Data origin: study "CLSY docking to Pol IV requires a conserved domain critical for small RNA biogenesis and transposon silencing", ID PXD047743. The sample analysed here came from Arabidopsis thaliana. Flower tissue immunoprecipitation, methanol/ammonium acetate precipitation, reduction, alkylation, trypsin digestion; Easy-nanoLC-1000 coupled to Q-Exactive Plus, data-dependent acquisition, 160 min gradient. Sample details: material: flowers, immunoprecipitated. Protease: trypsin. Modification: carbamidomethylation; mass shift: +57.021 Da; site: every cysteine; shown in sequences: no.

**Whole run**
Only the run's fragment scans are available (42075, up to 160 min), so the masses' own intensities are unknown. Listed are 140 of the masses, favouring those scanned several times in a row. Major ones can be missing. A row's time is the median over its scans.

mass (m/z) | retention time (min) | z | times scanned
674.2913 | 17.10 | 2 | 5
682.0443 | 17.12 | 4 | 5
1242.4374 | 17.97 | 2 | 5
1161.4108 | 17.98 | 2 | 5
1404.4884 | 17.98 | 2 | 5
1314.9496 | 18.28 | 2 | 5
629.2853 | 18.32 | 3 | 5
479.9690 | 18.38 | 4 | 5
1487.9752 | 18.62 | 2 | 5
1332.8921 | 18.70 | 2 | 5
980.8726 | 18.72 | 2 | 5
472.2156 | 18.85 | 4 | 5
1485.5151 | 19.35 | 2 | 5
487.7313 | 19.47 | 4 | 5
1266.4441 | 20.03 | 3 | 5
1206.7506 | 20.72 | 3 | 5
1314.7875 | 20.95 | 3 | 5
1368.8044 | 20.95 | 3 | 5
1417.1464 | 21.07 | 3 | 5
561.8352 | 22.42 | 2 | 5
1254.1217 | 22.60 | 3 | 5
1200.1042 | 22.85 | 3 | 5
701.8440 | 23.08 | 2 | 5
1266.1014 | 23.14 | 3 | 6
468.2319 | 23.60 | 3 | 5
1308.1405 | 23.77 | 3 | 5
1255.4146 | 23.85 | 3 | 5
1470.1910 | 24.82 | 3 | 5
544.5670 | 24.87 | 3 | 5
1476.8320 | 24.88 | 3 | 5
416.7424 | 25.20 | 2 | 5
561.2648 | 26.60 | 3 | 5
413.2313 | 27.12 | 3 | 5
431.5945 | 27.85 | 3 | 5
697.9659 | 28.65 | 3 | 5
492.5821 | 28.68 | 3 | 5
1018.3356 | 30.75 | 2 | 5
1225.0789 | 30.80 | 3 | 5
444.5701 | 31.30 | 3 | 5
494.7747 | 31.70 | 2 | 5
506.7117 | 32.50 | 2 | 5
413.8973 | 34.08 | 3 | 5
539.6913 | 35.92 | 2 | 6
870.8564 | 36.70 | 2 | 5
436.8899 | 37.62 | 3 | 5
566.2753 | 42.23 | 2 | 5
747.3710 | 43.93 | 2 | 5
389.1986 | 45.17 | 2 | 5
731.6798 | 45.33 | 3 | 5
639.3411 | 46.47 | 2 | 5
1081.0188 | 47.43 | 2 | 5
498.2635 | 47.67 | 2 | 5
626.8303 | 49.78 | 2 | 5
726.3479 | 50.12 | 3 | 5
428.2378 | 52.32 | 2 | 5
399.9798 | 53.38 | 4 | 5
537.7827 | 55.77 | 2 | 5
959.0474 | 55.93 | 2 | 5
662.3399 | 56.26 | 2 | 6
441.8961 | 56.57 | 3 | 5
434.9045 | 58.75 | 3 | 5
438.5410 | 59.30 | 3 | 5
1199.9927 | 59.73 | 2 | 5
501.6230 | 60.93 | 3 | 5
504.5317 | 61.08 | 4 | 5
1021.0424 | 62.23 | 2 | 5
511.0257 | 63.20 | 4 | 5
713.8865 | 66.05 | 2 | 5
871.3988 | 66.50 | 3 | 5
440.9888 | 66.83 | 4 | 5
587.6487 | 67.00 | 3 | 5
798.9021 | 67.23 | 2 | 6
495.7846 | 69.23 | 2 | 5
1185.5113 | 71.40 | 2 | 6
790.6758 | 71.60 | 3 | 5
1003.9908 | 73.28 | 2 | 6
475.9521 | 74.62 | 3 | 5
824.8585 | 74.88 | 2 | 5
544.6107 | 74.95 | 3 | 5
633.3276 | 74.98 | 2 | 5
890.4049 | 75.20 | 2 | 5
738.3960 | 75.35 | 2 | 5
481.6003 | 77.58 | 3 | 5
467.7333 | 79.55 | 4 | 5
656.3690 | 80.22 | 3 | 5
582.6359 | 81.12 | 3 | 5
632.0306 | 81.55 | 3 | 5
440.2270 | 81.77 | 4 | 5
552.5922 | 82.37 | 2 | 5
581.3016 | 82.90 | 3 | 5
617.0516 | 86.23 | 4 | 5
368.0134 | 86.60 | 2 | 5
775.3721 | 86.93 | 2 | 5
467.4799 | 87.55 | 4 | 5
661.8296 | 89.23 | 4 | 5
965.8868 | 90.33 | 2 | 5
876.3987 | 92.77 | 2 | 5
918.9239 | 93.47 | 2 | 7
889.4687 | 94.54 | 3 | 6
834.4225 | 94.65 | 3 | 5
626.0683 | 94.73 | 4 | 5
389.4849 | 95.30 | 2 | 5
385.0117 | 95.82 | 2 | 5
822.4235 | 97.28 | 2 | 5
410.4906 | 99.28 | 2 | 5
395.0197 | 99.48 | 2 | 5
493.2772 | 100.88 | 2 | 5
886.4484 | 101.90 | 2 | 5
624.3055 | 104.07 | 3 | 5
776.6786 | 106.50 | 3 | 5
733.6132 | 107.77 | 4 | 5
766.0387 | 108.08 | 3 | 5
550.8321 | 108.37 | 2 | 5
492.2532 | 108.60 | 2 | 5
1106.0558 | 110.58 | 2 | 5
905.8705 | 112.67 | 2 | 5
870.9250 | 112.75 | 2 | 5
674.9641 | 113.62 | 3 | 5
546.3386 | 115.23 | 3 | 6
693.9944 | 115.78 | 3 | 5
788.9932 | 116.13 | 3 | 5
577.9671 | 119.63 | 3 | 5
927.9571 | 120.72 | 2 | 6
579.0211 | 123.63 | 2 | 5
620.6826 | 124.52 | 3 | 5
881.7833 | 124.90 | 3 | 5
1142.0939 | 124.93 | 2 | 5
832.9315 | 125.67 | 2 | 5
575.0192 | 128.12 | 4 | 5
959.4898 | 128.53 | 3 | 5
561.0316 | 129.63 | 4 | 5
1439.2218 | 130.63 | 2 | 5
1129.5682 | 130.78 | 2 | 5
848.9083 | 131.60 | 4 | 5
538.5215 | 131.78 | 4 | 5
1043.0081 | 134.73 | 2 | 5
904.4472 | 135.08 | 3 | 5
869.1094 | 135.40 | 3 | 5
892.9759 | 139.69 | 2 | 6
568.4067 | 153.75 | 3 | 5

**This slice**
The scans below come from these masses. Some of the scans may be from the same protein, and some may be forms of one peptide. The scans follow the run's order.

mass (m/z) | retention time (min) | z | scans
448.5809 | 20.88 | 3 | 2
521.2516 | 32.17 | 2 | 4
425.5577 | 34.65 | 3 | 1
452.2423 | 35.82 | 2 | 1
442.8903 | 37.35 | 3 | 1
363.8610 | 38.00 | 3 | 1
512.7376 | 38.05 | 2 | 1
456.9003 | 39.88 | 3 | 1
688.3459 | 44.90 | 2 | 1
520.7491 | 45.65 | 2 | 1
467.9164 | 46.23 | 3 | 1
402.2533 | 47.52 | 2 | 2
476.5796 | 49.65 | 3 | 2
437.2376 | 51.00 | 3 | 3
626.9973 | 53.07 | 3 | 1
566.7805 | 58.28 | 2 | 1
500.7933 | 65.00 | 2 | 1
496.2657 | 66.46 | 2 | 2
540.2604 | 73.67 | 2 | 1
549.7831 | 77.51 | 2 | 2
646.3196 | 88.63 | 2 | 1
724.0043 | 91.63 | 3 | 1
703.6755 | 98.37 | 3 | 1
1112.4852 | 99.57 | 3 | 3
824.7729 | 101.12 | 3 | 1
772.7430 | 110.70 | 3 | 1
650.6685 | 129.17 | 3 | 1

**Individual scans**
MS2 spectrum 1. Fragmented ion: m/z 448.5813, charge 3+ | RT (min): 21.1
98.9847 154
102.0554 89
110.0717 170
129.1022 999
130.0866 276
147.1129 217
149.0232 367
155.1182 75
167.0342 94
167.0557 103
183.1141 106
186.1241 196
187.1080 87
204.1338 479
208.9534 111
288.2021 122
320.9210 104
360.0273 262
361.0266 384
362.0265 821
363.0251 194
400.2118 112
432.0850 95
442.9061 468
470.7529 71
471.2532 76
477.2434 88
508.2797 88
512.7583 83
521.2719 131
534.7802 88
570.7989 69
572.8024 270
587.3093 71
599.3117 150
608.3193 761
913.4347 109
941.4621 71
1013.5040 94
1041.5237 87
Peptide call: KAELQRDEAVGK
ID confidence: near certain, 99%
From: Rubredoxin-like domain-containing protein (At5g51010, A0A178UGM8)
Ion assignments:
98.9847 154 ?
102.0554 89 imm(E)
110.0717 170 ?
129.1022 999 y1-H2O
130.0866 276 y1-NH3
147.1129 217 y1
149.0232 367 ?
155.1182 75 ?
167.0342 94 ?
167.0557 103 ?
183.1141 106 b2-NH3
186.1241 196 y2-H2O
187.1080 87 y2-NH3
204.1338 479 y2
208.9534 111 ?
288.2021 122 ?
320.9210 104 ?
360.0273 262 ?
361.0266 384 ?
362.0265 821 ?
363.0251 194 ?
400.2118 112 ?
432.0850 95 ?
442.9061 468 precursor-NH3+++
470.7529 71 ?
471.2532 76 ?
477.2434 88 b8-NH3++
508.2797 88 y9++
512.7583 83 b9-NH3++
521.2719 131 b9++
534.7802 88 ?
570.7989 69 b10++
572.8024 270 y10++
587.3093 71 ?
599.3117 150 b11++
608.3193 761 y11++
913.4347 109 ?
941.4621 71 ?
1013.5040 94 ?
1041.5237 87 b9

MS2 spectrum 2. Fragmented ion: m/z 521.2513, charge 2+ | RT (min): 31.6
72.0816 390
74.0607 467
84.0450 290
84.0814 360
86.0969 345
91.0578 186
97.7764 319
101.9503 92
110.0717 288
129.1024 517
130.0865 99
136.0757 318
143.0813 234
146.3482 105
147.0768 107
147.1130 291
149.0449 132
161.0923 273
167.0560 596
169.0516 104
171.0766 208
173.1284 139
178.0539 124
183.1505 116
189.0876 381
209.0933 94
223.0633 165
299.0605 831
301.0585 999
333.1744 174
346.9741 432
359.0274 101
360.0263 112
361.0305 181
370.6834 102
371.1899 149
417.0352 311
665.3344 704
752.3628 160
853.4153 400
Peptide call: unidentified

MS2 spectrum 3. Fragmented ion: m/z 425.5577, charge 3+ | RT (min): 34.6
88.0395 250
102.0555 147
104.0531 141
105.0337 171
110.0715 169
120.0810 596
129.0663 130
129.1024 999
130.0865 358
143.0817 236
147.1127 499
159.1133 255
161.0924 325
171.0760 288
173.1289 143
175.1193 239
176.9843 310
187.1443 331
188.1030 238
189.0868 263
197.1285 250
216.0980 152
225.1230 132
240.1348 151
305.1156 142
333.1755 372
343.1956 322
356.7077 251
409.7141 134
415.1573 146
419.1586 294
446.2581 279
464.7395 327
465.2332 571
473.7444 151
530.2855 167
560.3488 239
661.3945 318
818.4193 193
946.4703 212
Peptide call: NTIQDEKIGEK
ID confidence: near certain, 99%
From: Heat shock 70 kDa protein 1 (HSP70-1, P22953)
Ion assignments:
88.0395 250 imm(D)
102.0555 147 imm(E)
104.0531 141 ?
105.0337 171 ?
110.0715 169 ?
120.0810 596 ?
129.0663 130 ?
129.1024 999 y1-H2O
130.0865 358 y1-NH3
143.0817 236 ?
147.1127 499 y1
159.1133 255 ?
161.0924 325 ?
171.0760 288 ?
173.1289 143 ?
175.1193 239 ?
176.9843 310 ?
187.1443 331 ?
188.1030 238 a2
189.0868 263 ?
197.1285 250 ?
216.0980 152 b2
225.1230 132 ?
240.1348 151 ?
305.1156 142 ?
333.1755 372 y3
343.1956 322 y6-H2O++
356.7077 251 ?
409.7141 134 y7++
415.1573 146 ?
419.1586 294 ?
446.2581 279 y4
464.7395 327 y8-H2O++
465.2332 571 y8-NH3++
473.7444 151 y8++
530.2855 167 y9++
560.3488 239 ?
661.3945 318 ?
818.4193 193 y7
946.4703 212 y8

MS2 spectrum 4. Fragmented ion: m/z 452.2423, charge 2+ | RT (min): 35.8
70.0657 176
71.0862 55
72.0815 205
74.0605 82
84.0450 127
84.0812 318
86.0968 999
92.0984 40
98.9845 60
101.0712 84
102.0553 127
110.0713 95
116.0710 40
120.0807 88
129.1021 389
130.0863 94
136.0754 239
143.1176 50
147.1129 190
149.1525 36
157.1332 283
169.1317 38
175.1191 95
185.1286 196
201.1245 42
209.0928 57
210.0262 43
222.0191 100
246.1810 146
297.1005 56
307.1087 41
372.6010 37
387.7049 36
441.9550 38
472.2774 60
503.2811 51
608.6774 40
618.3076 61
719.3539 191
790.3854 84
Peptide call: LATDAADVK
ID confidence: near certain, 99%
From: ABC transporter B family member 19 (ABCB19, Q9LJX0)
Ion assignments:
70.0657 176 ?
71.0862 55 ?
72.0815 205 imm(V)
74.0605 82 imm(T)
84.0450 127 ?
84.0812 318 imm(K-NH3)
86.0968 999 imm(L/I)
92.0984 40 ?
98.9845 60 ?
101.0712 84 ?
102.0553 127 ?
110.0713 95 ?
116.0710 40 ?
120.0807 88 ?
129.1021 389 y1-H2O
130.0863 94 y1-NH3
136.0754 239 ?
143.1176 50 ?
147.1129 190 y1
149.1525 36 ?
157.1332 283 a2
169.1317 38 ?
175.1191 95 ?
185.1286 196 b2
201.1245 42 ?
209.0928 57 ?
210.0262 43 ?
222.0191 100 ?
246.1810 146 y2
297.1005 56 ?
307.1087 41 ?
372.6010 37 ?
387.7049 36 ?
441.9550 38 ?
472.2774 60 ?
503.2811 51 y5
608.6774 40 ?
618.3076 61 y6
719.3539 191 y7
790.3854 84 y8

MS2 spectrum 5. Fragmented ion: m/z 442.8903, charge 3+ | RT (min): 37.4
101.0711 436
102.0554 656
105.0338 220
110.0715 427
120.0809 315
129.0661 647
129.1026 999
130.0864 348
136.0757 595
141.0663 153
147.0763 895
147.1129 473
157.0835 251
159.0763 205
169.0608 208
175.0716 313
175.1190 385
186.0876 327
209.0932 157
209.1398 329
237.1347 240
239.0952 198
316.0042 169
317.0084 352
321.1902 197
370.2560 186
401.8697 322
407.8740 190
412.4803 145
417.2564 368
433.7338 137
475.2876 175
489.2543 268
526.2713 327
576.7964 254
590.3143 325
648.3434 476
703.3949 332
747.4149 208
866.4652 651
Peptide call: SSTGQYLDKAEK
ID confidence: near certain, 99%
From: Nodulin-related protein 2 (At1g13930, Q9XI93)
Ion assignments:
101.0711 436 imm(Q)
102.0554 656 imm(E)
105.0338 220 ?
110.0715 427 ?
120.0809 315 ?
129.0661 647 ?
129.1026 999 y1-H2O
130.0864 348 y1-NH3
136.0757 595 imm(Y)
141.0663 153 ?
147.0763 895 a2
147.1129 473 y1
157.0835 251 ?
159.0763 205 ?
169.0608 208 ?
175.0716 313 b2
175.1190 385 ?
186.0876 327 ?
209.0932 157 ?
209.1398 329 ?
237.1347 240 ?
239.0952 198 ?
316.0042 169 ?
317.0084 352 ?
321.1902 197 ?
370.2560 186 ?
401.8697 322 ?
407.8740 190 ?
412.4803 145 ?
417.2564 368 ?
433.7338 137 y7++
475.2876 175 y4
489.2543 268 y8-NH3++
526.2713 327 y9++
576.7964 254 y10++
590.3143 325 y5
648.3434 476 ?
703.3949 332 y6
747.4149 208 ?
866.4652 651 y7

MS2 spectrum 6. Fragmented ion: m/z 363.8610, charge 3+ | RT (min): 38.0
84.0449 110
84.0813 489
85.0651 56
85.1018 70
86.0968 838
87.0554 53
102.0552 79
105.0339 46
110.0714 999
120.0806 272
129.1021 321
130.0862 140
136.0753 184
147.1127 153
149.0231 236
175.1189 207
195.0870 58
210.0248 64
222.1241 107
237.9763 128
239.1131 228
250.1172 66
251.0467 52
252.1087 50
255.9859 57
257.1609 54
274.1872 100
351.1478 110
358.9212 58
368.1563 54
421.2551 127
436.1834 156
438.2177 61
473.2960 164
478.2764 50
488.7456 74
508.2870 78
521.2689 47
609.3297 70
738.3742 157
Peptide call: LTHETSFVR
ID confidence: near certain, 99%
From: MLO-like protein 8 (MLO8, O22757) (or a close relative)
Ion assignments:
84.0449 110 imm(E-H2O)
84.0813 489 ?
85.0651 56 ?
85.1018 70 ?
86.0968 838 imm(L/I)
87.0554 53 ?
102.0552 79 imm(E)
105.0339 46 ?
110.0714 999 imm(H)
120.0806 272 imm(F)
129.1021 321 ?
130.0862 140 ?
136.0753 184 ?
147.1127 153 ?
149.0231 236 ?
175.1189 207 y1
195.0870 58 ?
210.0248 64 ?
222.1241 107 ?
237.9763 128 ?
239.1131 228 internal-TH
250.1172 66 ?
251.0467 52 ?
252.1087 50 ?
255.9859 57 ?
257.1609 54 y2-NH3
274.1872 100 y2
351.1478 110 ?
358.9212 58 ?
368.1563 54 internal-THE
421.2551 127 y3
436.1834 156 ?
438.2177 61 y7++
473.2960 164 ?
478.2764 50 ?
488.7456 74 y8++
508.2870 78 y4
521.2689 47 ?
609.3297 70 y5
738.3742 157 y6

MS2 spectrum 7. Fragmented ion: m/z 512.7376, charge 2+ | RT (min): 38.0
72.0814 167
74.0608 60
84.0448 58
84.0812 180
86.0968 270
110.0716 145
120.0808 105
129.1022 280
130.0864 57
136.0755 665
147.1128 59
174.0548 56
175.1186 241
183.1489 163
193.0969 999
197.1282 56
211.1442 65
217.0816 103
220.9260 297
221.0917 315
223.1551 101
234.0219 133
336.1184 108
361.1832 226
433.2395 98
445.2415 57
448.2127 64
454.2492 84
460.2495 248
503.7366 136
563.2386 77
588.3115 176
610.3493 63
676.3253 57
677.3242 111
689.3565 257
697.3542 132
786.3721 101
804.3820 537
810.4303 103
Peptide call: GYDTQVGER
ID confidence: near certain, 99%
From: ABC transporter B family member 19 (ABCB19, Q9LJX0)
Ion assignments:
72.0814 167 imm(V)
74.0608 60 imm(T)
84.0448 58 imm(E-H2O)
84.0812 180 ?
86.0968 270 ?
110.0716 145 ?
120.0808 105 ?
129.1022 280 ?
130.0864 57 ?
136.0755 665 imm(Y)
147.1128 59 ?
174.0548 56 ?
175.1186 241 y1
183.1489 163 ?
193.0969 999 a2
197.1282 56 ?
211.1442 65 ?
217.0816 103 internal-DT
220.9260 297 ?
221.0917 315 b2
223.1551 101 ?
234.0219 133 ?
336.1184 108 b3
361.1832 226 y3
433.2395 98 ?
445.2415 57 ?
448.2127 64 ?
454.2492 84 ?
460.2495 248 y4
503.7366 136 precursor-H2O++
563.2386 77 ?
588.3115 176 y5
610.3493 63 ?
676.3253 57 ?
677.3242 111 ?
689.3565 257 y6
697.3542 132 ?
786.3721 101 y7-H2O
804.3820 537 y7
810.4303 103 ?

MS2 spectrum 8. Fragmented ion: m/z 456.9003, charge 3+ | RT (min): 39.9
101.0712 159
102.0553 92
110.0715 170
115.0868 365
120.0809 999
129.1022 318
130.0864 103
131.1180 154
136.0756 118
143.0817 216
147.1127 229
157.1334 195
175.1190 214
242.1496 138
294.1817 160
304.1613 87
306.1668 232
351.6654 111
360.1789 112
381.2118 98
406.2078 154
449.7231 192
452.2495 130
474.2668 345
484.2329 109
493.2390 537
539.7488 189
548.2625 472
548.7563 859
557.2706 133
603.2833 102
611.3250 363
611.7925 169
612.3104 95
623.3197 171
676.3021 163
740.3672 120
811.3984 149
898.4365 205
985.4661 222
Peptide call: AAIQSSAEHGIER
ID confidence: near certain, 99%
From: Protein WALLS ARE THIN 1 (WAT1, Q94AP3)
Ion assignments:
101.0712 159 imm(Q)
102.0553 92 imm(E)
110.0715 170 imm(H)
115.0868 365 a2
120.0809 999 ?
129.1022 318 ?
130.0864 103 ?
131.1180 154 ?
136.0756 118 ?
143.0817 216 b2
147.1127 229 ?
157.1334 195 ?
175.1190 214 y1
242.1496 138 internal-IQ
294.1817 160 ?
304.1613 87 y2
306.1668 232 y5++
351.6654 111 ?
360.1789 112 ?
381.2118 98 ?
406.2078 154 y7++
449.7231 192 y8++
452.2495 130 ?
474.2668 345 y4
484.2329 109 y9-H2O++
493.2390 537 y9++
539.7488 189 ?
548.2625 472 y10-H2O++
548.7563 859 y10-NH3++
557.2706 133 y10++
603.2833 102 ?
611.3250 363 y5
611.7925 169 ?
612.3104 95 ?
623.3197 171 ?
676.3021 163 ?
740.3672 120 y6
811.3984 149 y7
898.4365 205 y8
985.4661 222 y9

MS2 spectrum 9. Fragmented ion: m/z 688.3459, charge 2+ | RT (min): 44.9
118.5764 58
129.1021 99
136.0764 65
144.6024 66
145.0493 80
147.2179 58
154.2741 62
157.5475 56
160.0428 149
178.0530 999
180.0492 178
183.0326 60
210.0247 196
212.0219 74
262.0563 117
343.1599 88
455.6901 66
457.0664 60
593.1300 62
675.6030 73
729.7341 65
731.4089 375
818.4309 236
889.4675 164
Peptide call: LGGDGSASPTASTVR
ID confidence: very likely, 90%
From: MLO-like protein 8 (MLO8, O22757)
Ion assignments:
118.5764 58 ?
129.1021 99 ?
136.0764 65 ?
144.6024 66 ?
145.0493 80 ?
147.2179 58 ?
154.2741 62 ?
157.5475 56 ?
160.0428 149 ?
178.0530 999 ?
180.0492 178 ?
183.0326 60 ?
210.0247 196 ?
212.0219 74 ?
262.0563 117 ?
343.1599 88 b4
455.6901 66 ?
457.0664 60 ?
593.1300 62 ?
675.6030 73 ?
729.7341 65 ?
731.4089 375 y7
818.4309 236 y8
889.4675 164 y9

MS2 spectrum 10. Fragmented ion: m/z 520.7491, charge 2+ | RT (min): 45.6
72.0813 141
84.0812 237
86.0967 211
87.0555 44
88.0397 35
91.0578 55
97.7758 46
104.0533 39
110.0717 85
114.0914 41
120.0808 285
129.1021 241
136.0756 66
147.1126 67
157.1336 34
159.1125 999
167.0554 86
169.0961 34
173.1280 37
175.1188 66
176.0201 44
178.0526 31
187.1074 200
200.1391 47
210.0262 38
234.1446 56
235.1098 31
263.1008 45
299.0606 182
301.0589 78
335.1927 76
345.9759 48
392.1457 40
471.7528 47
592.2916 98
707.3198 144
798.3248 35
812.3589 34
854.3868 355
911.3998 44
Peptide call: SVFDEQTSK
ID confidence: near certain, 99%
From: MLO-like protein 8 (MLO8, O22757) (or a close relative)
Ion assignments:
72.0813 141 imm(V)
84.0812 237 imm(K-NH3)
86.0967 211 ?
87.0555 44 ?
88.0397 35 imm(D)
91.0578 55 ?
97.7758 46 ?
104.0533 39 ?
110.0717 85 ?
114.0914 41 ?
120.0808 285 imm(F)
129.1021 241 y1-H2O
136.0756 66 ?
147.1126 67 y1
157.1336 34 ?
159.1125 999 a2
167.0554 86 ?
169.0961 34 b2-H2O
173.1280 37 ?
175.1188 66 ?
176.0201 44 ?
178.0526 31 ?
187.1074 200 b2
200.1391 47 ?
210.0262 38 ?
234.1446 56 y2
235.1098 31 ?
263.1008 45 internal-FD
299.0606 182 ?
301.0589 78 ?
335.1927 76 y3
345.9759 48 ?
392.1457 40 internal-FDE
471.7528 47 ?
592.2916 98 y5
707.3198 144 y6
798.3248 35 ?
812.3589 34 ?
854.3868 355 y7
911.3998 44 ?

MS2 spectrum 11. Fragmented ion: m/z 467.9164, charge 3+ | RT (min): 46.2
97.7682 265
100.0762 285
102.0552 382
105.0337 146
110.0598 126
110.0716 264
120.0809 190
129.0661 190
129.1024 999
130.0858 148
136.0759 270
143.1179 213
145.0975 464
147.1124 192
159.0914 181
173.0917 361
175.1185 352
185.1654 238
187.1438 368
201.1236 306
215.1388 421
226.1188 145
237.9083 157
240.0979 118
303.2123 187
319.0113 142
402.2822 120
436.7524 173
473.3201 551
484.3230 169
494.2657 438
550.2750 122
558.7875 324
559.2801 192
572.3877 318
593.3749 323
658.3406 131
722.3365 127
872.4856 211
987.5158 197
Peptide call: ATLEDGNEVAVKR
ID confidence: near certain, 99%
From: Probably inactive leucine-rich repeat receptor-like protein kinase IMK2 (IMK2, Q9SCT4)
Ion assignments:
97.7682 265 ?
100.0762 285 ?
102.0552 382 imm(E)
105.0337 146 ?
110.0598 126 ?
110.0716 264 ?
120.0809 190 ?
129.0661 190 ?
129.1024 999 ?
130.0858 148 ?
136.0759 270 ?
143.1179 213 ?
145.0975 464 a2
147.1124 192 ?
159.0914 181 ?
173.0917 361 b2
175.1185 352 y1
185.1654 238 ?
187.1438 368 ?
201.1236 306 ?
215.1388 421 ?
226.1188 145 ?
237.9083 157 ?
240.0979 118 ?
303.2123 187 y2
319.0113 142 ?
402.2822 120 y3
436.7524 173 y8++
473.3201 551 y4
484.3230 169 ?
494.2657 438 y9++
550.2750 122 y10-NH3++
558.7875 324 y10++
559.2801 192 ?
572.3877 318 y5
593.3749 323 ?
658.3406 131 ?
722.3365 127 ?
872.4856 211 y8
987.5158 197 y9

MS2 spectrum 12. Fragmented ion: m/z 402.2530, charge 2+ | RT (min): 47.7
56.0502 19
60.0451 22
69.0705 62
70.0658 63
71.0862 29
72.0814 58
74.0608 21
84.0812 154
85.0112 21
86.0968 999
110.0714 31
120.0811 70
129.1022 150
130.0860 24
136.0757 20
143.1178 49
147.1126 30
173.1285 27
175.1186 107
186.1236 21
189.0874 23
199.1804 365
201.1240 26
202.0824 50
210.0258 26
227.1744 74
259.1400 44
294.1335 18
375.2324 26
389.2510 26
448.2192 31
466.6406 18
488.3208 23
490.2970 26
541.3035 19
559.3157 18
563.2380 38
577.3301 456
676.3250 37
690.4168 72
Peptide call: IISTLTR
ID confidence: very likely, 90%
From: ER membrane protein complex subunit 1 (AT9943_LOCUS18901, A0A7G2FBW7)
Ion assignments:
56.0502 19 ?
60.0451 22 imm(S)
69.0705 62 ?
70.0658 63 ?
71.0862 29 ?
72.0814 58 ?
74.0608 21 imm(T)
84.0812 154 ?
85.0112 21 ?
86.0968 999 imm(L/I)
110.0714 31 ?
120.0811 70 ?
129.1022 150 ?
130.0860 24 ?
136.0757 20 ?
143.1178 49 ?
147.1126 30 ?
173.1285 27 internal-IS-CO
175.1186 107 y1
186.1236 21 ?
189.0874 23 internal-ST
199.1804 365 a2
201.1240 26 internal-IS
202.0824 50 ?
210.0258 26 ?
227.1744 74 b2
259.1400 44 y2-NH3
294.1335 18 ?
375.2324 26 ?
389.2510 26 y3
448.2192 31 ?
466.6406 18 ?
488.3208 23 ?
490.2970 26 y4
541.3035 19 ?
559.3157 18 y5-H2O
563.2380 38 ?
577.3301 456 y5
676.3250 37 ?
690.4168 72 y6

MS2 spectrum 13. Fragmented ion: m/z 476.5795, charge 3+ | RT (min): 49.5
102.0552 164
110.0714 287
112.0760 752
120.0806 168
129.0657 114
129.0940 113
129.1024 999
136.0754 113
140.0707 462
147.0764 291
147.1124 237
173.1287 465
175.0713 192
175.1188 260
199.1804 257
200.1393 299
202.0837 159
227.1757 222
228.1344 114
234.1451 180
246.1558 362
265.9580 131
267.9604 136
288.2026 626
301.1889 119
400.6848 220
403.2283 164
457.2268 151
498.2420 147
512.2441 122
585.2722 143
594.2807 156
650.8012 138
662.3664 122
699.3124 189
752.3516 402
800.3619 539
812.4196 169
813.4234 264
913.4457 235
Peptide call: SSNILLTNSHDAR
ID confidence: near certain, 99%
From: Probable inactive receptor kinase RLK902 (RLK902, Q9LVI6)
Ion assignments:
102.0552 164 ?
110.0714 287 imm(H)
112.0760 752 ?
120.0806 168 ?
129.0657 114 ?
129.0940 113 ?
129.1024 999 ?
136.0754 113 ?
140.0707 462 ?
147.0764 291 a2
147.1124 237 ?
173.1287 465 ?
175.0713 192 b2
175.1188 260 y1
199.1804 257 ?
200.1393 299 ?
202.0837 159 ?
227.1757 222 ?
228.1344 114 ?
234.1451 180 ?
246.1558 362 y2
265.9580 131 ?
267.9604 136 ?
288.2026 626 ?
301.1889 119 ?
400.6848 220 y7++
403.2283 164 ?
457.2268 151 y8++
498.2420 147 y4
512.2441 122 ?
585.2722 143 y5
594.2807 156 ?
650.8012 138 ?
662.3664 122 ?
699.3124 189 y6
752.3516 402 ?
800.3619 539 y7
812.4196 169 ?
813.4234 264 ?
913.4457 235 y8

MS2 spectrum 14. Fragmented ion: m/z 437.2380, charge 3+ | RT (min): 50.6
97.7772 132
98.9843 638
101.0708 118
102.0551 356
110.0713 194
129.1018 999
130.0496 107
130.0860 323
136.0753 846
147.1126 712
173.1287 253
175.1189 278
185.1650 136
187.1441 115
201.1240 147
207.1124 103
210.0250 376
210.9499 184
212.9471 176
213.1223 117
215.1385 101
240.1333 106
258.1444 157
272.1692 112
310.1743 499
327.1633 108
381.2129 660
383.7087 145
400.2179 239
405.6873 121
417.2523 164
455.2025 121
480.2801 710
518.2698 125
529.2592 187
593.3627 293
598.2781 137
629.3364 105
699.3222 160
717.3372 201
Peptide call: KEAAESTLVAYK
ID confidence: near certain, 99%
From: 14-3-3-like protein GF14 upsilon (GRF5, P42645) (or a close relative)
Ion assignments:
97.7772 132 ?
98.9843 638 ?
101.0708 118 ?
102.0551 356 imm(E)
110.0713 194 ?
129.1018 999 y1-H2O
130.0496 107 ?
130.0860 323 y1-NH3
136.0753 846 imm(Y)
147.1126 712 y1
173.1287 253 ?
175.1189 278 ?
185.1650 136 ?
187.1441 115 internal-TL-CO
201.1240 147 ?
207.1124 103 ?
210.0250 376 ?
210.9499 184 ?
212.9471 176 ?
213.1223 117 ?
215.1385 101 internal-TL
240.1333 106 b2-H2O
258.1444 157 b2
272.1692 112 ?
310.1743 499 y2
327.1633 108 ?
381.2129 660 y3
383.7087 145 ?
400.2179 239 b4
405.6873 121 ?
417.2523 164 ?
455.2025 121 ?
480.2801 710 y4
518.2698 125 y10-NH3++
529.2592 187 b5
593.3627 293 y5
598.2781 137 b6-H2O
629.3364 105 ?
699.3222 160 b7-H2O
717.3372 201 b7

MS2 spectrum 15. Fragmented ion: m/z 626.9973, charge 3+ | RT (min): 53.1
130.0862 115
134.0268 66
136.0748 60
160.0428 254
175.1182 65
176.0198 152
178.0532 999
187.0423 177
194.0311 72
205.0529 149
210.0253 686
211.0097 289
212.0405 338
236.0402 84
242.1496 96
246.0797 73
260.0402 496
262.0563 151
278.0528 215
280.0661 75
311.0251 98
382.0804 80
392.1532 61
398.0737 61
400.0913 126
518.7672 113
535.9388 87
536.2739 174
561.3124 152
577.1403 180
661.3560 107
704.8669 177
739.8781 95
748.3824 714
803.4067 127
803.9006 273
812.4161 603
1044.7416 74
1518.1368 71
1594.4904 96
Relative to scan 8, the neutral mass is about 510.29 Da heavier. Recurring here: scan 8's y1. Shifted by that mass, divided by the ion's charge: that scan's y5++ to 561.3124 (y10++ here), y7++ to 661.3560 (y12++ here), y8++ to 704.8669 (y13++ here), y9++ to 748.3824 (y14++ here), y10++ to 812.4161 (y15++ here).
Peptide call: AAIQSSAEHGIERAPVSR
ID confidence: very likely, 90%
From: Protein WALLS ARE THIN 1 (WAT1, Q94AP3)
Ion assignments:
130.0862 115 ?
134.0268 66 ?
136.0748 60 ?
160.0428 254 ?
175.1182 65 y1
176.0198 152 ?
178.0532 999 ?
187.0423 177 ?
194.0311 72 ?
205.0529 149 ?
210.0253 686 ?
211.0097 289 ?
212.0405 338 ?
236.0402 84 ?
242.1496 96 ?
246.0797 73 ?
260.0402 496 ?
262.0563 151 ?
278.0528 215 ?
280.0661 75 ?
311.0251 98 ?
382.0804 80 ?
392.1532 61 ?
398.0737 61 ?
400.0913 126 ?
518.7672 113 ?
535.9388 87 ?
536.2739 174 ?
561.3124 152 y10++
577.1403 180 ?
661.3560 107 y12++
704.8669 177 y13++
739.8781 95 y14-NH3++
748.3824 714 y14++
803.4067 127 y15-H2O++
803.9006 273 y15-NH3++
812.4161 603 y15++
1044.7416 74 ?
1518.1368 71 ?
1594.4904 96 ?

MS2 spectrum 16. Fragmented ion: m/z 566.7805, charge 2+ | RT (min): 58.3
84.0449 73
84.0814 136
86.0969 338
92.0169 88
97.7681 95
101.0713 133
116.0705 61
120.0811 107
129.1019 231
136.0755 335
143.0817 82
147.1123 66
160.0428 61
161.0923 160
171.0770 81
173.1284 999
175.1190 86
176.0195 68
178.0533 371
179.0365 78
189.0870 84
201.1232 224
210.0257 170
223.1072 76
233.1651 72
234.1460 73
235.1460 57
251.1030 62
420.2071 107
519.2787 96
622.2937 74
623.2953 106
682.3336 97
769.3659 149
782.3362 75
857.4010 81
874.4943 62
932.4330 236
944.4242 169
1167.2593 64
Peptide call: TVYSYVGESK
ID confidence: near certain, 99%
From: ABC transporter B family member 19 (ABCB19, Q9LJX0)
Ion assignments:
84.0449 73 imm(E-H2O)
84.0814 136 imm(K-NH3)
86.0969 338 ?
92.0169 88 ?
97.7681 95 ?
101.0713 133 ?
116.0705 61 ?
120.0811 107 ?
129.1019 231 y1-H2O
136.0755 335 imm(Y)
143.0817 82 ?
147.1123 66 y1
160.0428 61 ?
161.0923 160 ?
171.0770 81 ?
173.1284 999 a2
175.1190 86 ?
176.0195 68 ?
178.0533 371 ?
179.0365 78 ?
189.0870 84 ?
201.1232 224 b2
210.0257 170 ?
223.1072 76 internal-YS-CO
233.1651 72 ?
234.1460 73 y2
235.1460 57 ?
251.1030 62 internal-YS
420.2071 107 y4
519.2787 96 y5
622.2937 74 ?
623.2953 106 ?
682.3336 97 y6
769.3659 149 y7
782.3362 75 ?
857.4010 81 ?
874.4943 62 ?
932.4330 236 y8
944.4242 169 ?
1167.2593 64 ?

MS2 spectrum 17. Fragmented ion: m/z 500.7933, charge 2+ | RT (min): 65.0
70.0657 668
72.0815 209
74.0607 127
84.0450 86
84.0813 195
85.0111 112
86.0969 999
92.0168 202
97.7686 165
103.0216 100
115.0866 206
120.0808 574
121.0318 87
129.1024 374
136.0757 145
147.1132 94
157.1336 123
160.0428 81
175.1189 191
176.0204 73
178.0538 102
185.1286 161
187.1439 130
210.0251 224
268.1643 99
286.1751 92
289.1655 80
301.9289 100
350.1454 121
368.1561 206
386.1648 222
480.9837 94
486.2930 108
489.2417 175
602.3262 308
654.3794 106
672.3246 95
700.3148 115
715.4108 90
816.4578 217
Peptide call: LATLLANER
ID confidence: near certain, 99%
From: Probable beta-1,3-galactosyltransferase 12 (B3GALT12, Q66GS2)
Ion assignments:
70.0657 668 ?
72.0815 209 ?
74.0607 127 imm(T)
84.0450 86 imm(E-H2O)
84.0813 195 ?
85.0111 112 ?
86.0969 999 imm(L/I)
92.0168 202 ?
97.7686 165 ?
103.0216 100 ?
115.0866 206 ?
120.0808 574 ?
121.0318 87 ?
129.1024 374 ?
136.0757 145 ?
147.1132 94 ?
157.1336 123 a2
160.0428 81 ?
175.1189 191 y1
176.0204 73 ?
178.0538 102 ?
185.1286 161 b2
187.1439 130 ?
210.0251 224 ?
268.1643 99 b3-H2O
286.1751 92 b3
289.1655 80 ?
301.9289 100 ?
350.1454 121 ?
368.1561 206 ?
386.1648 222 ?
480.9837 94 ?
486.2930 108 ?
489.2417 175 y4
602.3262 308 y5
654.3794 106 ?
672.3246 95 ?
700.3148 115 ?
715.4108 90 y6
816.4578 217 y7

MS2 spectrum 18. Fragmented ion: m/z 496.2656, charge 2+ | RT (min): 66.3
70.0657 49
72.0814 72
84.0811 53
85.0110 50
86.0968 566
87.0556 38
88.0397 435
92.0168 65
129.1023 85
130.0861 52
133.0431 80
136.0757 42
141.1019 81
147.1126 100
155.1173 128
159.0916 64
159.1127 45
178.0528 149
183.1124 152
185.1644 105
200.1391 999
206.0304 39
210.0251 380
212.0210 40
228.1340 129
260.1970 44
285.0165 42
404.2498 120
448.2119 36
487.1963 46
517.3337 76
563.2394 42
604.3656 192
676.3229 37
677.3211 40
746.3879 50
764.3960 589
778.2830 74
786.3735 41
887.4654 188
Peptide call: NICSLGSIK
ID confidence: near certain, 99%
From: FAS1 domain-containing protein (A0MFG3)
Ion assignments:
70.0657 49 ?
72.0814 72 ?
84.0811 53 imm(K-NH3)
85.0110 50 ?
86.0968 566 imm(L/I)
87.0556 38 a1
88.0397 435 ?
92.0168 65 ?
129.1023 85 y1-H2O
130.0861 52 y1-NH3
133.0431 80 imm(C(cam))
136.0757 42 ?
141.1019 81 ?
147.1126 100 y1
155.1173 128 ?
159.0916 64 ?
159.1127 45 ?
178.0528 149 ?
183.1124 152 ?
185.1644 105 ?
200.1391 999 a2
206.0304 39 ?
210.0251 380 ?
212.0210 40 ?
228.1340 129 b2
260.1970 44 y2
285.0165 42 ?
404.2498 120 y4
448.2119 36 ?
487.1963 46 ?
517.3337 76 y5
563.2394 42 ?
604.3656 192 y6
676.3229 37 ?
677.3211 40 ?
746.3879 50 y7-H2O
764.3960 589 y7
778.2830 74 ?
786.3735 41 ?
887.4654 188 ?

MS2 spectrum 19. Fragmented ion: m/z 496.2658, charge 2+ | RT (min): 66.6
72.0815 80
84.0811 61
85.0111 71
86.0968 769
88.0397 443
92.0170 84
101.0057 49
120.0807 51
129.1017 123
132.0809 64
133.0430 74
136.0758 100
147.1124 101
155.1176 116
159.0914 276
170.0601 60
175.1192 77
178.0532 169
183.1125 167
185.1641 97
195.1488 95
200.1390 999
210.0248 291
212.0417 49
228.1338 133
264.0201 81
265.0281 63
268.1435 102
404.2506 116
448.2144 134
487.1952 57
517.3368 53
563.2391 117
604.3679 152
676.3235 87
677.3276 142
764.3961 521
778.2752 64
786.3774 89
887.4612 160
The same precursor as scan 18 and at about the same time. The peaks in common include scan 18's b2, y1, y4, y5, y6 and y7.
Peptide call: NICSLGSIK
ID confidence: near certain, 99%
From: FAS1 domain-containing protein (A0MFG3)
Ion assignments:
72.0815 80 ?
84.0811 61 imm(K-NH3)
85.0111 71 ?
86.0968 769 imm(L/I)
88.0397 443 ?
92.0170 84 ?
101.0057 49 ?
120.0807 51 ?
129.1017 123 y1-H2O
132.0809 64 ?
133.0430 74 imm(C(cam))
136.0758 100 ?
147.1124 101 y1
155.1176 116 ?
159.0914 276 ?
170.0601 60 ?
175.1192 77 ?
178.0532 169 ?
183.1125 167 ?
185.1641 97 ?
195.1488 95 ?
200.1390 999 a2
210.0248 291 ?
212.0417 49 ?
228.1338 133 b2
264.0201 81 ?
265.0281 63 ?
268.1435 102 ?
404.2506 116 y4
448.2144 134 ?
487.1952 57 ?
517.3368 53 y5
563.2391 117 ?
604.3679 152 y6
676.3235 87 ?
677.3276 142 ?
764.3961 521 y7
778.2752 64 ?
786.3774 89 ?
887.4612 160 ?

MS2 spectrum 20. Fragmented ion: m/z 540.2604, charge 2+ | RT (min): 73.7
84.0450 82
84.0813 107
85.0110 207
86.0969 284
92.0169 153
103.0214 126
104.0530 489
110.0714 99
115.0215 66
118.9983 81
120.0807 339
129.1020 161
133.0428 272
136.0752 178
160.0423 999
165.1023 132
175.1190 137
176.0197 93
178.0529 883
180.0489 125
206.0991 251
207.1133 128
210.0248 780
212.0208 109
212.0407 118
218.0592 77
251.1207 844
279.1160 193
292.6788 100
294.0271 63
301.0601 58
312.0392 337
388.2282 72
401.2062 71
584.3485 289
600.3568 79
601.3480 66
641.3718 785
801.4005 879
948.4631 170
Peptide call: MFCGPVNVR
ID confidence: near certain, 99%
From: TMPIT-like protein (AXX17_At4g11700, A0A178V3Y1)
Ion assignments:
84.0450 82 ?
84.0813 107 ?
85.0110 207 ?
86.0969 284 ?
92.0169 153 ?
103.0214 126 ?
104.0530 489 imm(M)
110.0714 99 ?
115.0215 66 ?
118.9983 81 ?
120.0807 339 imm(F)
129.1020 161 ?
133.0428 272 imm(C(cam))
136.0752 178 ?
160.0423 999 ?
165.1023 132 ?
175.1190 137 y1
176.0197 93 ?
178.0529 883 ?
180.0489 125 ?
206.0991 251 ?
207.1133 128 ?
210.0248 780 ?
212.0208 109 ?
212.0407 118 ?
218.0592 77 internal-CG
251.1207 844 a2
279.1160 193 b2
292.6788 100 y5++
294.0271 63 ?
301.0601 58 ?
312.0392 337 ?
388.2282 72 y3
401.2062 71 y7++
584.3485 289 y5
600.3568 79 ?
601.3480 66 ?
641.3718 785 y6
801.4005 879 y7
948.4631 170 y8

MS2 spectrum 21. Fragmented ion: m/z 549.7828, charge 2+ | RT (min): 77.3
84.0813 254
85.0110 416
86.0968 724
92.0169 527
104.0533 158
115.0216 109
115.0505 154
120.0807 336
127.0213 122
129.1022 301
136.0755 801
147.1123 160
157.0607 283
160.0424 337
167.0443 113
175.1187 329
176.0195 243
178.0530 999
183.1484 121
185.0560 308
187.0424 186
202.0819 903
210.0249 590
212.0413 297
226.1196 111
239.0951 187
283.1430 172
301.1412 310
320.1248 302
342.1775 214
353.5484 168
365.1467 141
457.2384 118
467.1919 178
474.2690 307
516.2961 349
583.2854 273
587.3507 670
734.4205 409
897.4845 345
Peptide call: SNYFLNNVK
ID confidence: near certain, 99%
From: FAS1 domain-containing protein (A0MFG3)
Ion assignments:
84.0813 254 imm(K-NH3)
85.0110 416 ?
86.0968 724 imm(L/I)
92.0169 527 ?
104.0533 158 ?
115.0216 109 ?
115.0505 154 ?
120.0807 336 imm(F)
127.0213 122 ?
129.1022 301 y1-H2O
136.0755 801 imm(Y)
147.1123 160 y1
157.0607 283 ?
160.0424 337 ?
167.0443 113 ?
175.1187 329 ?
176.0195 243 ?
178.0530 999 ?
183.1484 121 ?
185.0560 308 b2-NH3
187.0424 186 ?
202.0819 903 b2
210.0249 590 ?
212.0413 297 ?
226.1196 111 ?
239.0951 187 ?
283.1430 172 ?
301.1412 310 ?
320.1248 302 ?
342.1775 214 internal-LNN
353.5484 168 ?
365.1467 141 b3
457.2384 118 y4-NH3
467.1919 178 ?
474.2690 307 y4
516.2961 349 ?
583.2854 273 ?
587.3507 670 y5
734.4205 409 y6
897.4845 345 y7

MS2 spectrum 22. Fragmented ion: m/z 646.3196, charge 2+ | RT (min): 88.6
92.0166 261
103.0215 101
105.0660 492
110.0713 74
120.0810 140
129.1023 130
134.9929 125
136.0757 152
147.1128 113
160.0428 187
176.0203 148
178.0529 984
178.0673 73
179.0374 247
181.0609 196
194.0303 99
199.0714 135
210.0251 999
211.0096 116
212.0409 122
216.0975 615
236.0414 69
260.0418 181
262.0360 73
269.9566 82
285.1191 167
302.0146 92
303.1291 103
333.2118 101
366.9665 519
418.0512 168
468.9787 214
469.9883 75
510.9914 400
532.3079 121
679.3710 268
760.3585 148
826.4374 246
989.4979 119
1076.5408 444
Peptide call: SQSYFFAQSVK
ID confidence: near certain, 99%
From: ER membrane protein complex subunit 1 (AT9943_LOCUS18901, A0A7G2FBW7)
Ion assignments:
92.0166 261 ?
103.0215 101 ?
105.0660 492 ?
110.0713 74 ?
120.0810 140 imm(F)
129.1023 130 y1-H2O
134.9929 125 ?
136.0757 152 imm(Y)
147.1128 113 y1
160.0428 187 ?
176.0203 148 ?
178.0529 984 ?
178.0673 73 ?
179.0374 247 ?
181.0609 196 ?
194.0303 99 ?
199.0714 135 b2-NH3
210.0251 999 ?
211.0096 116 ?
212.0409 122 ?
216.0975 615 b2
236.0414 69 ?
260.0418 181 ?
262.0360 73 ?
269.9566 82 ?
285.1191 167 b3-H2O
302.0146 92 ?
303.1291 103 b3
333.2118 101 y3
366.9665 519 ?
418.0512 168 ?
468.9787 214 ?
469.9883 75 ?
510.9914 400 ?
532.3079 121 y5
679.3710 268 y6
760.3585 148 ?
826.4374 246 y7
989.4979 119 y8
1076.5408 444 y9

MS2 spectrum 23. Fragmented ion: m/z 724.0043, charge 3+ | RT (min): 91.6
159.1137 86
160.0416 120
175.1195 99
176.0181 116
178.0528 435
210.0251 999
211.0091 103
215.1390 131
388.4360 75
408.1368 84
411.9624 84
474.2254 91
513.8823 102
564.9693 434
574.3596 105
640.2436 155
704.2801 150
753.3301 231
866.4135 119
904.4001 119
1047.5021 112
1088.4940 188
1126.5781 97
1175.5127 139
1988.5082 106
Peptide call: CHGIDGILQSPSTVDDDSPR as its M+1 isotope
ID confidence: very likely, 90%
From: FAS1 domain-containing protein (A0MFG3)
Ion assignments:
159.1137 86 ?
160.0416 120 ?
175.1195 99 y1
176.0181 116 ?
178.0528 435 ?
210.0251 999 ?
211.0091 103 ?
215.1390 131 ?
388.4360 75 ?
408.1368 84 ?
411.9624 84 ?
474.2254 91 y4
513.8823 102 ?
564.9693 434 ?
574.3596 105 ?
640.2436 155 b6
704.2801 150 y6
753.3301 231 b7
866.4135 119 b8
904.4001 119 y8
1047.5021 112 ?
1088.4940 188 y10
1126.5781 97 ?
1175.5127 139 y11
1988.5082 106 ?

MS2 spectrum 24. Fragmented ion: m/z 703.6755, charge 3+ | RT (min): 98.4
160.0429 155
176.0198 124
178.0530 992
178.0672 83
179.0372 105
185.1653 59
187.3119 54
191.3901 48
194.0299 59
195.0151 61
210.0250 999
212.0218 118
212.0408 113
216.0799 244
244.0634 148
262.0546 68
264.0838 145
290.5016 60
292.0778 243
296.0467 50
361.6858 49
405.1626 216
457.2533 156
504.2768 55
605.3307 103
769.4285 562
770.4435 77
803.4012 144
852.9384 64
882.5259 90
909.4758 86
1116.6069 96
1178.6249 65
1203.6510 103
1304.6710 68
Peptide call: CMLVDGETSSFLPSKPQGR
ID confidence: near certain, 99%
From: TMPIT-like protein (AXX17_At4g11700, A0A178V3Y1)
Ion assignments:
160.0429 155 ?
176.0198 124 ?
178.0530 992 ?
178.0672 83 ?
179.0372 105 ?
185.1653 59 ?
187.3119 54 ?
191.3901 48 ?
194.0299 59 ?
195.0151 61 ?
210.0250 999 ?
212.0218 118 ?
212.0408 113 ?
216.0799 244 ?
244.0634 148 ?
262.0546 68 ?
264.0838 145 a2
290.5016 60 ?
292.0778 243 b2
296.0467 50 ?
361.6858 49 ?
405.1626 216 b3
457.2533 156 y4
504.2768 55 ?
605.3307 103 ?
769.4285 562 y7
770.4435 77 ?
803.4012 144 y15++
852.9384 64 y16++
882.5259 90 y8
909.4758 86 y17++
1116.6069 96 y10
1178.6249 65 ?
1203.6510 103 y11
1304.6710 68 y12

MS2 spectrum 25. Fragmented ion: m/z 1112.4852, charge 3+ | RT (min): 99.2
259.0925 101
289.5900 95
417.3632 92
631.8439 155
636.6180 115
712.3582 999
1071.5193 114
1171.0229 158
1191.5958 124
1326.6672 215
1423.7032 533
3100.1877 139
Peptide call: MYQGAGGEAGGP[+15.9949]GASGMDDDAPPASGGAGPKIEEVD as its M+1 isotope
ID confidence: long shot, 25%
Not ruled out: MYQGAGGEAGGPGASGM[+15.9949]DDDAPPASGGAGPKIEEVD as its M+1 isotope (long shot, 20%); M[+15.9949]YQGAGGEAGGPGASGMDDDAPPASGGAGPKIEEVD as its M+1 isotope (long shot, 15%); another sequence or form (toss-up, 40%)
Localization is not certain.
From: Heat shock 70 kDa protein 1 (HSP70-1, P22953), if the peptide is right
Ion assignments, taking the likeliest candidate:
259.0925 101 internal-EE
289.5900 95 ?
417.3632 92 ?
631.8439 155 ?
636.6180 115 ?
712.3582 999 y15++
1071.5193 114 y11
1171.0229 158 ?
1191.5958 124 ?
1326.6672 215 y14
1423.7032 533 y15
3100.1877 139 ?

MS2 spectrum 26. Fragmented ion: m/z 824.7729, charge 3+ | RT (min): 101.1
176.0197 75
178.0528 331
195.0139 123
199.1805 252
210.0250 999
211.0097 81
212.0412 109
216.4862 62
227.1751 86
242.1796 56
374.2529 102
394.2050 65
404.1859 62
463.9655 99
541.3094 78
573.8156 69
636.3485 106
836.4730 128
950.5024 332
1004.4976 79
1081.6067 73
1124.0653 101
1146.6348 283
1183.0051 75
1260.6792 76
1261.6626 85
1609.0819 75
Peptide call: LIGDAAKNQVAMNPVNTVFDAKR
ID confidence: very likely, 90%
From: Heat shock 70 kDa protein 1 (HSP70-1, P22953) (or a close relative)
Ion assignments:
176.0197 75 ?
178.0528 331 ?
195.0139 123 ?
199.1805 252 a2
210.0250 999 ?
211.0097 81 ?
212.0412 109 ?
216.4862 62 ?
227.1751 86 b2
242.1796 56 ?
374.2529 102 y3
394.2050 65 ?
404.1859 62 ?
463.9655 99 ?
541.3094 78 b11++
573.8156 69 y10++
636.3485 106 y5
836.4730 128 y7
950.5024 332 y8
1004.4976 79 ?
1081.6067 73 b11
1124.0653 101 ?
1146.6348 283 y10
1183.0051 75 ?
1260.6792 76 y11
1261.6626 85 ?
1609.0819 75 ?

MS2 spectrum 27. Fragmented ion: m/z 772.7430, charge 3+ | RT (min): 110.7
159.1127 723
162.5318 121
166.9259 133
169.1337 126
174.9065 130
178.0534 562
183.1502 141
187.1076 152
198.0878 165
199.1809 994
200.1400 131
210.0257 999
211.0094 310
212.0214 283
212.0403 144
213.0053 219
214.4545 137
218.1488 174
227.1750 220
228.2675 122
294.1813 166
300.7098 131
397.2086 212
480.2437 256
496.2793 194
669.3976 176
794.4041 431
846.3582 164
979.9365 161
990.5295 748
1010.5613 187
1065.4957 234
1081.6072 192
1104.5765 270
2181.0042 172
Compared with scan 26, this peptide measures about 156.09 Da lighter. The peaks in common include scan 26's b2 and b11. Shifted by that mass: that scan's y8 to 794.4041 (y7 here), y10 to 990.5295 (y9 here), y11 to 1104.5765 (y10 here).
Peptide call: LIGDAAKNQVAMNPVNTVFDAK
ID confidence: very likely, 90%
From: Heat shock 70 kDa protein 1 (HSP70-1, P22953) (or a close relative)
Ion assignments:
159.1127 723 ?
162.5318 121 ?
166.9259 133 ?
169.1337 126 ?
174.9065 130 ?
178.0534 562 ?
183.1502 141 ?
187.1076 152 ?
198.0878 165 ?
199.1809 994 a2
200.1400 131 y2-H2O
210.0257 999 ?
211.0094 310 ?
212.0214 283 ?
212.0403 144 ?
213.0053 219 ?
214.4545 137 ?
218.1488 174 y2
227.1750 220 b2
228.2675 122 ?
294.1813 166 ?
300.7098 131 ?
397.2086 212 ?
480.2437 256 y4
496.2793 194 ?
669.3976 176 b7
794.4041 431 y7
846.3582 164 ?
979.9365 161 ?
990.5295 748 y9
1010.5613 187 b10
1065.4957 234 ?
1081.6072 192 b11
1104.5765 270 y10
2181.0042 172 ?

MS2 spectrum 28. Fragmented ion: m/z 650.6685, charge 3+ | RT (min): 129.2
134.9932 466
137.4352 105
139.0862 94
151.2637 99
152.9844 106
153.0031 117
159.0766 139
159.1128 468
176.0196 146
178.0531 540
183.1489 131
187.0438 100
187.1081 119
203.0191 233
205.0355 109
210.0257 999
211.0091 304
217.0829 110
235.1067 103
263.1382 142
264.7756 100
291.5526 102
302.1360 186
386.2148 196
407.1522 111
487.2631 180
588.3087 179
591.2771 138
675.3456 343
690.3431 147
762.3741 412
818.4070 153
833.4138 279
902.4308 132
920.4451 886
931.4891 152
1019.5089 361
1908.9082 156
Peptide call: VSDFGLAQLVSASSTTPNR
ID confidence: near certain, 99%
From: Probable inactive receptor kinase RLK902 (RLK902, Q9LVI6)
Ion assignments:
134.9932 466 ?
137.4352 105 ?
139.0862 94 ?
151.2637 99 ?
152.9844 106 ?
153.0031 117 ?
159.0766 139 internal-SA
159.1128 468 a2
176.0196 146 ?
178.0531 540 ?
183.1489 131 ?
187.0438 100 ?
187.1081 119 b2
203.0191 233 ?
205.0355 109 ?
210.0257 999 ?
211.0091 304 ?
217.0829 110 ?
235.1067 103 ?
263.1382 142 ?
264.7756 100 ?
291.5526 102 ?
302.1360 186 b3
386.2148 196 y3
407.1522 111 ?
487.2631 180 y4
588.3087 179 y5
591.2771 138 ?
675.3456 343 y6
690.3431 147 b7
762.3741 412 y7
818.4070 153 b8
833.4138 279 y8
902.4308 132 y9-H2O
920.4451 886 y9
931.4891 152 b9
1019.5089 361 y10
1908.9082 156 ?

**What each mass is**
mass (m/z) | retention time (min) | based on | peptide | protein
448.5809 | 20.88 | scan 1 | KAELQRDEAVGK | Rubredoxin-like domain-containing protein (A0A178UGM8)
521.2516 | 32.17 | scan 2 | not assigned | -
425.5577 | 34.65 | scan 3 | NTIQDEKIGEK | HSP70-1
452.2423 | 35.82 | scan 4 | LATDAADVK | ABCB19
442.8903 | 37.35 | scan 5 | SSTGQYLDKAEK | At1g13930
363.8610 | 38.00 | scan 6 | LTHETSFVR | MLO8 (or a close relative)
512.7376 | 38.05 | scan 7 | GYDTQVGER | ABCB19
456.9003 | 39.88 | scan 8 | AAIQSSAEHGIER | WAT1
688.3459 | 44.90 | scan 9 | LGGDGSASPTASTVR | MLO8
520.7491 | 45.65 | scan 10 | SVFDEQTSK | MLO8 (or a close relative)
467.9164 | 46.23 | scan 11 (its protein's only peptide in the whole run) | ATLEDGNEVAVKR | IMK2 (rests on one peptide)
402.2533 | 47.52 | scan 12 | IISTLTR | ER membrane protein complex subunit 1 (A0A7G2FBW7)
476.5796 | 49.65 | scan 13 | SSNILLTNSHDAR | RLK902
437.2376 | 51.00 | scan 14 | KEAAESTLVAYK | GRF5 (or a close relative)
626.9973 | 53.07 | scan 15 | AAIQSSAEHGIERAPVSR | WAT1
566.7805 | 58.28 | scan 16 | TVYSYVGESK | ABCB19
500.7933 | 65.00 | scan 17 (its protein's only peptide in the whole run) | LATLLANER | B3GALT12 (rests on one peptide)
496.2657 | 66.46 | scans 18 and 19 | NICSLGSIK | FAS1 domain-containing protein (A0MFG3)
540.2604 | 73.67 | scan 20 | MFCGPVNVR | TMPIT-like protein (A0A178V3Y1)
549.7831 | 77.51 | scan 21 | SNYFLNNVK | FAS1 domain-containing protein (A0MFG3)
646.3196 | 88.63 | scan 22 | SQSYFFAQSVK | ER membrane protein complex subunit 1 (A0A7G2FBW7)
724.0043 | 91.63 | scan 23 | CHGIDGILQSPSTVDDDSPR as its M+1 isotope | FAS1 domain-containing protein (A0MFG3)
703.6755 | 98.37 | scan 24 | CMLVDGETSSFLPSKPQGR | TMPIT-like protein (A0A178V3Y1)
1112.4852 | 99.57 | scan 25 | MYQGAGGEAGGP[+15.9949]GASGMDDDAPPASGGAGPKIEEVD as its M+1 isotope (only a guess) | HSP70-1, if the peptide is right
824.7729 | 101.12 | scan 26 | LIGDAAKNQVAMNPVNTVFDAKR | HSP70-1 (or a close relative)
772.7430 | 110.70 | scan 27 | LIGDAAKNQVAMNPVNTVFDAK | HSP70-1 (or a close relative)
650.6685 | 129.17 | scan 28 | VSDFGLAQLVSASSTTPNR | RLK902

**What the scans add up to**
- Scans 3, 26 and 27: 3 peptides of Heat shock 70 kDa protein 1 (HSP70-1, P22953). These scans cover residues 53-75 and 557-567 of its 651 residues. 2 of the peptides could also come from a close relative. Scan 25 may belong here too.
- Scans 4, 7 and 16: 3 peptides of ABC transporter B family member 19 (ABCB19, Q9LJX0). These scans cover residues 236-245, 492-500 and 793-801 of its 1252 residues.
- Scans 6, 9 and 10: 3 peptides of MLO-like protein 8 (MLO8, O22757). These scans cover residues 232-240, 461-469 and 491-505 of its 593 residues. 2 of the peptides could also come from a close relative.
- Scans 8 and 15: 2 peptides of Protein WALLS ARE THIN 1 (WAT1, Q94AP3). These scans cover residues 353-370 of its 389 residues.
- Scans 12 and 22: 2 peptides of ER membrane protein complex subunit 1 (AT9943_LOCUS18901, A0A7G2FBW7). These scans cover residues 1228-1234 and 1375-1385 of its 1533 residues.
- Scans 13 and 28: 2 peptides of Probable inactive receptor kinase RLK902 (RLK902, Q9LVI6). These scans cover residues 493-524 of its 647 residues.
- Scans 18, 19, 21 and 23: 3 peptides of FAS1 domain-containing protein (A0MFG3). These scans cover residues 135-143 and 148-176 of its 257 residues.
- Scans 20 and 24: 2 peptides of TMPIT-like protein (AXX17_At4g11700, A0A178V3Y1). These scans cover residues 76-94 and 98-106 of its 389 residues.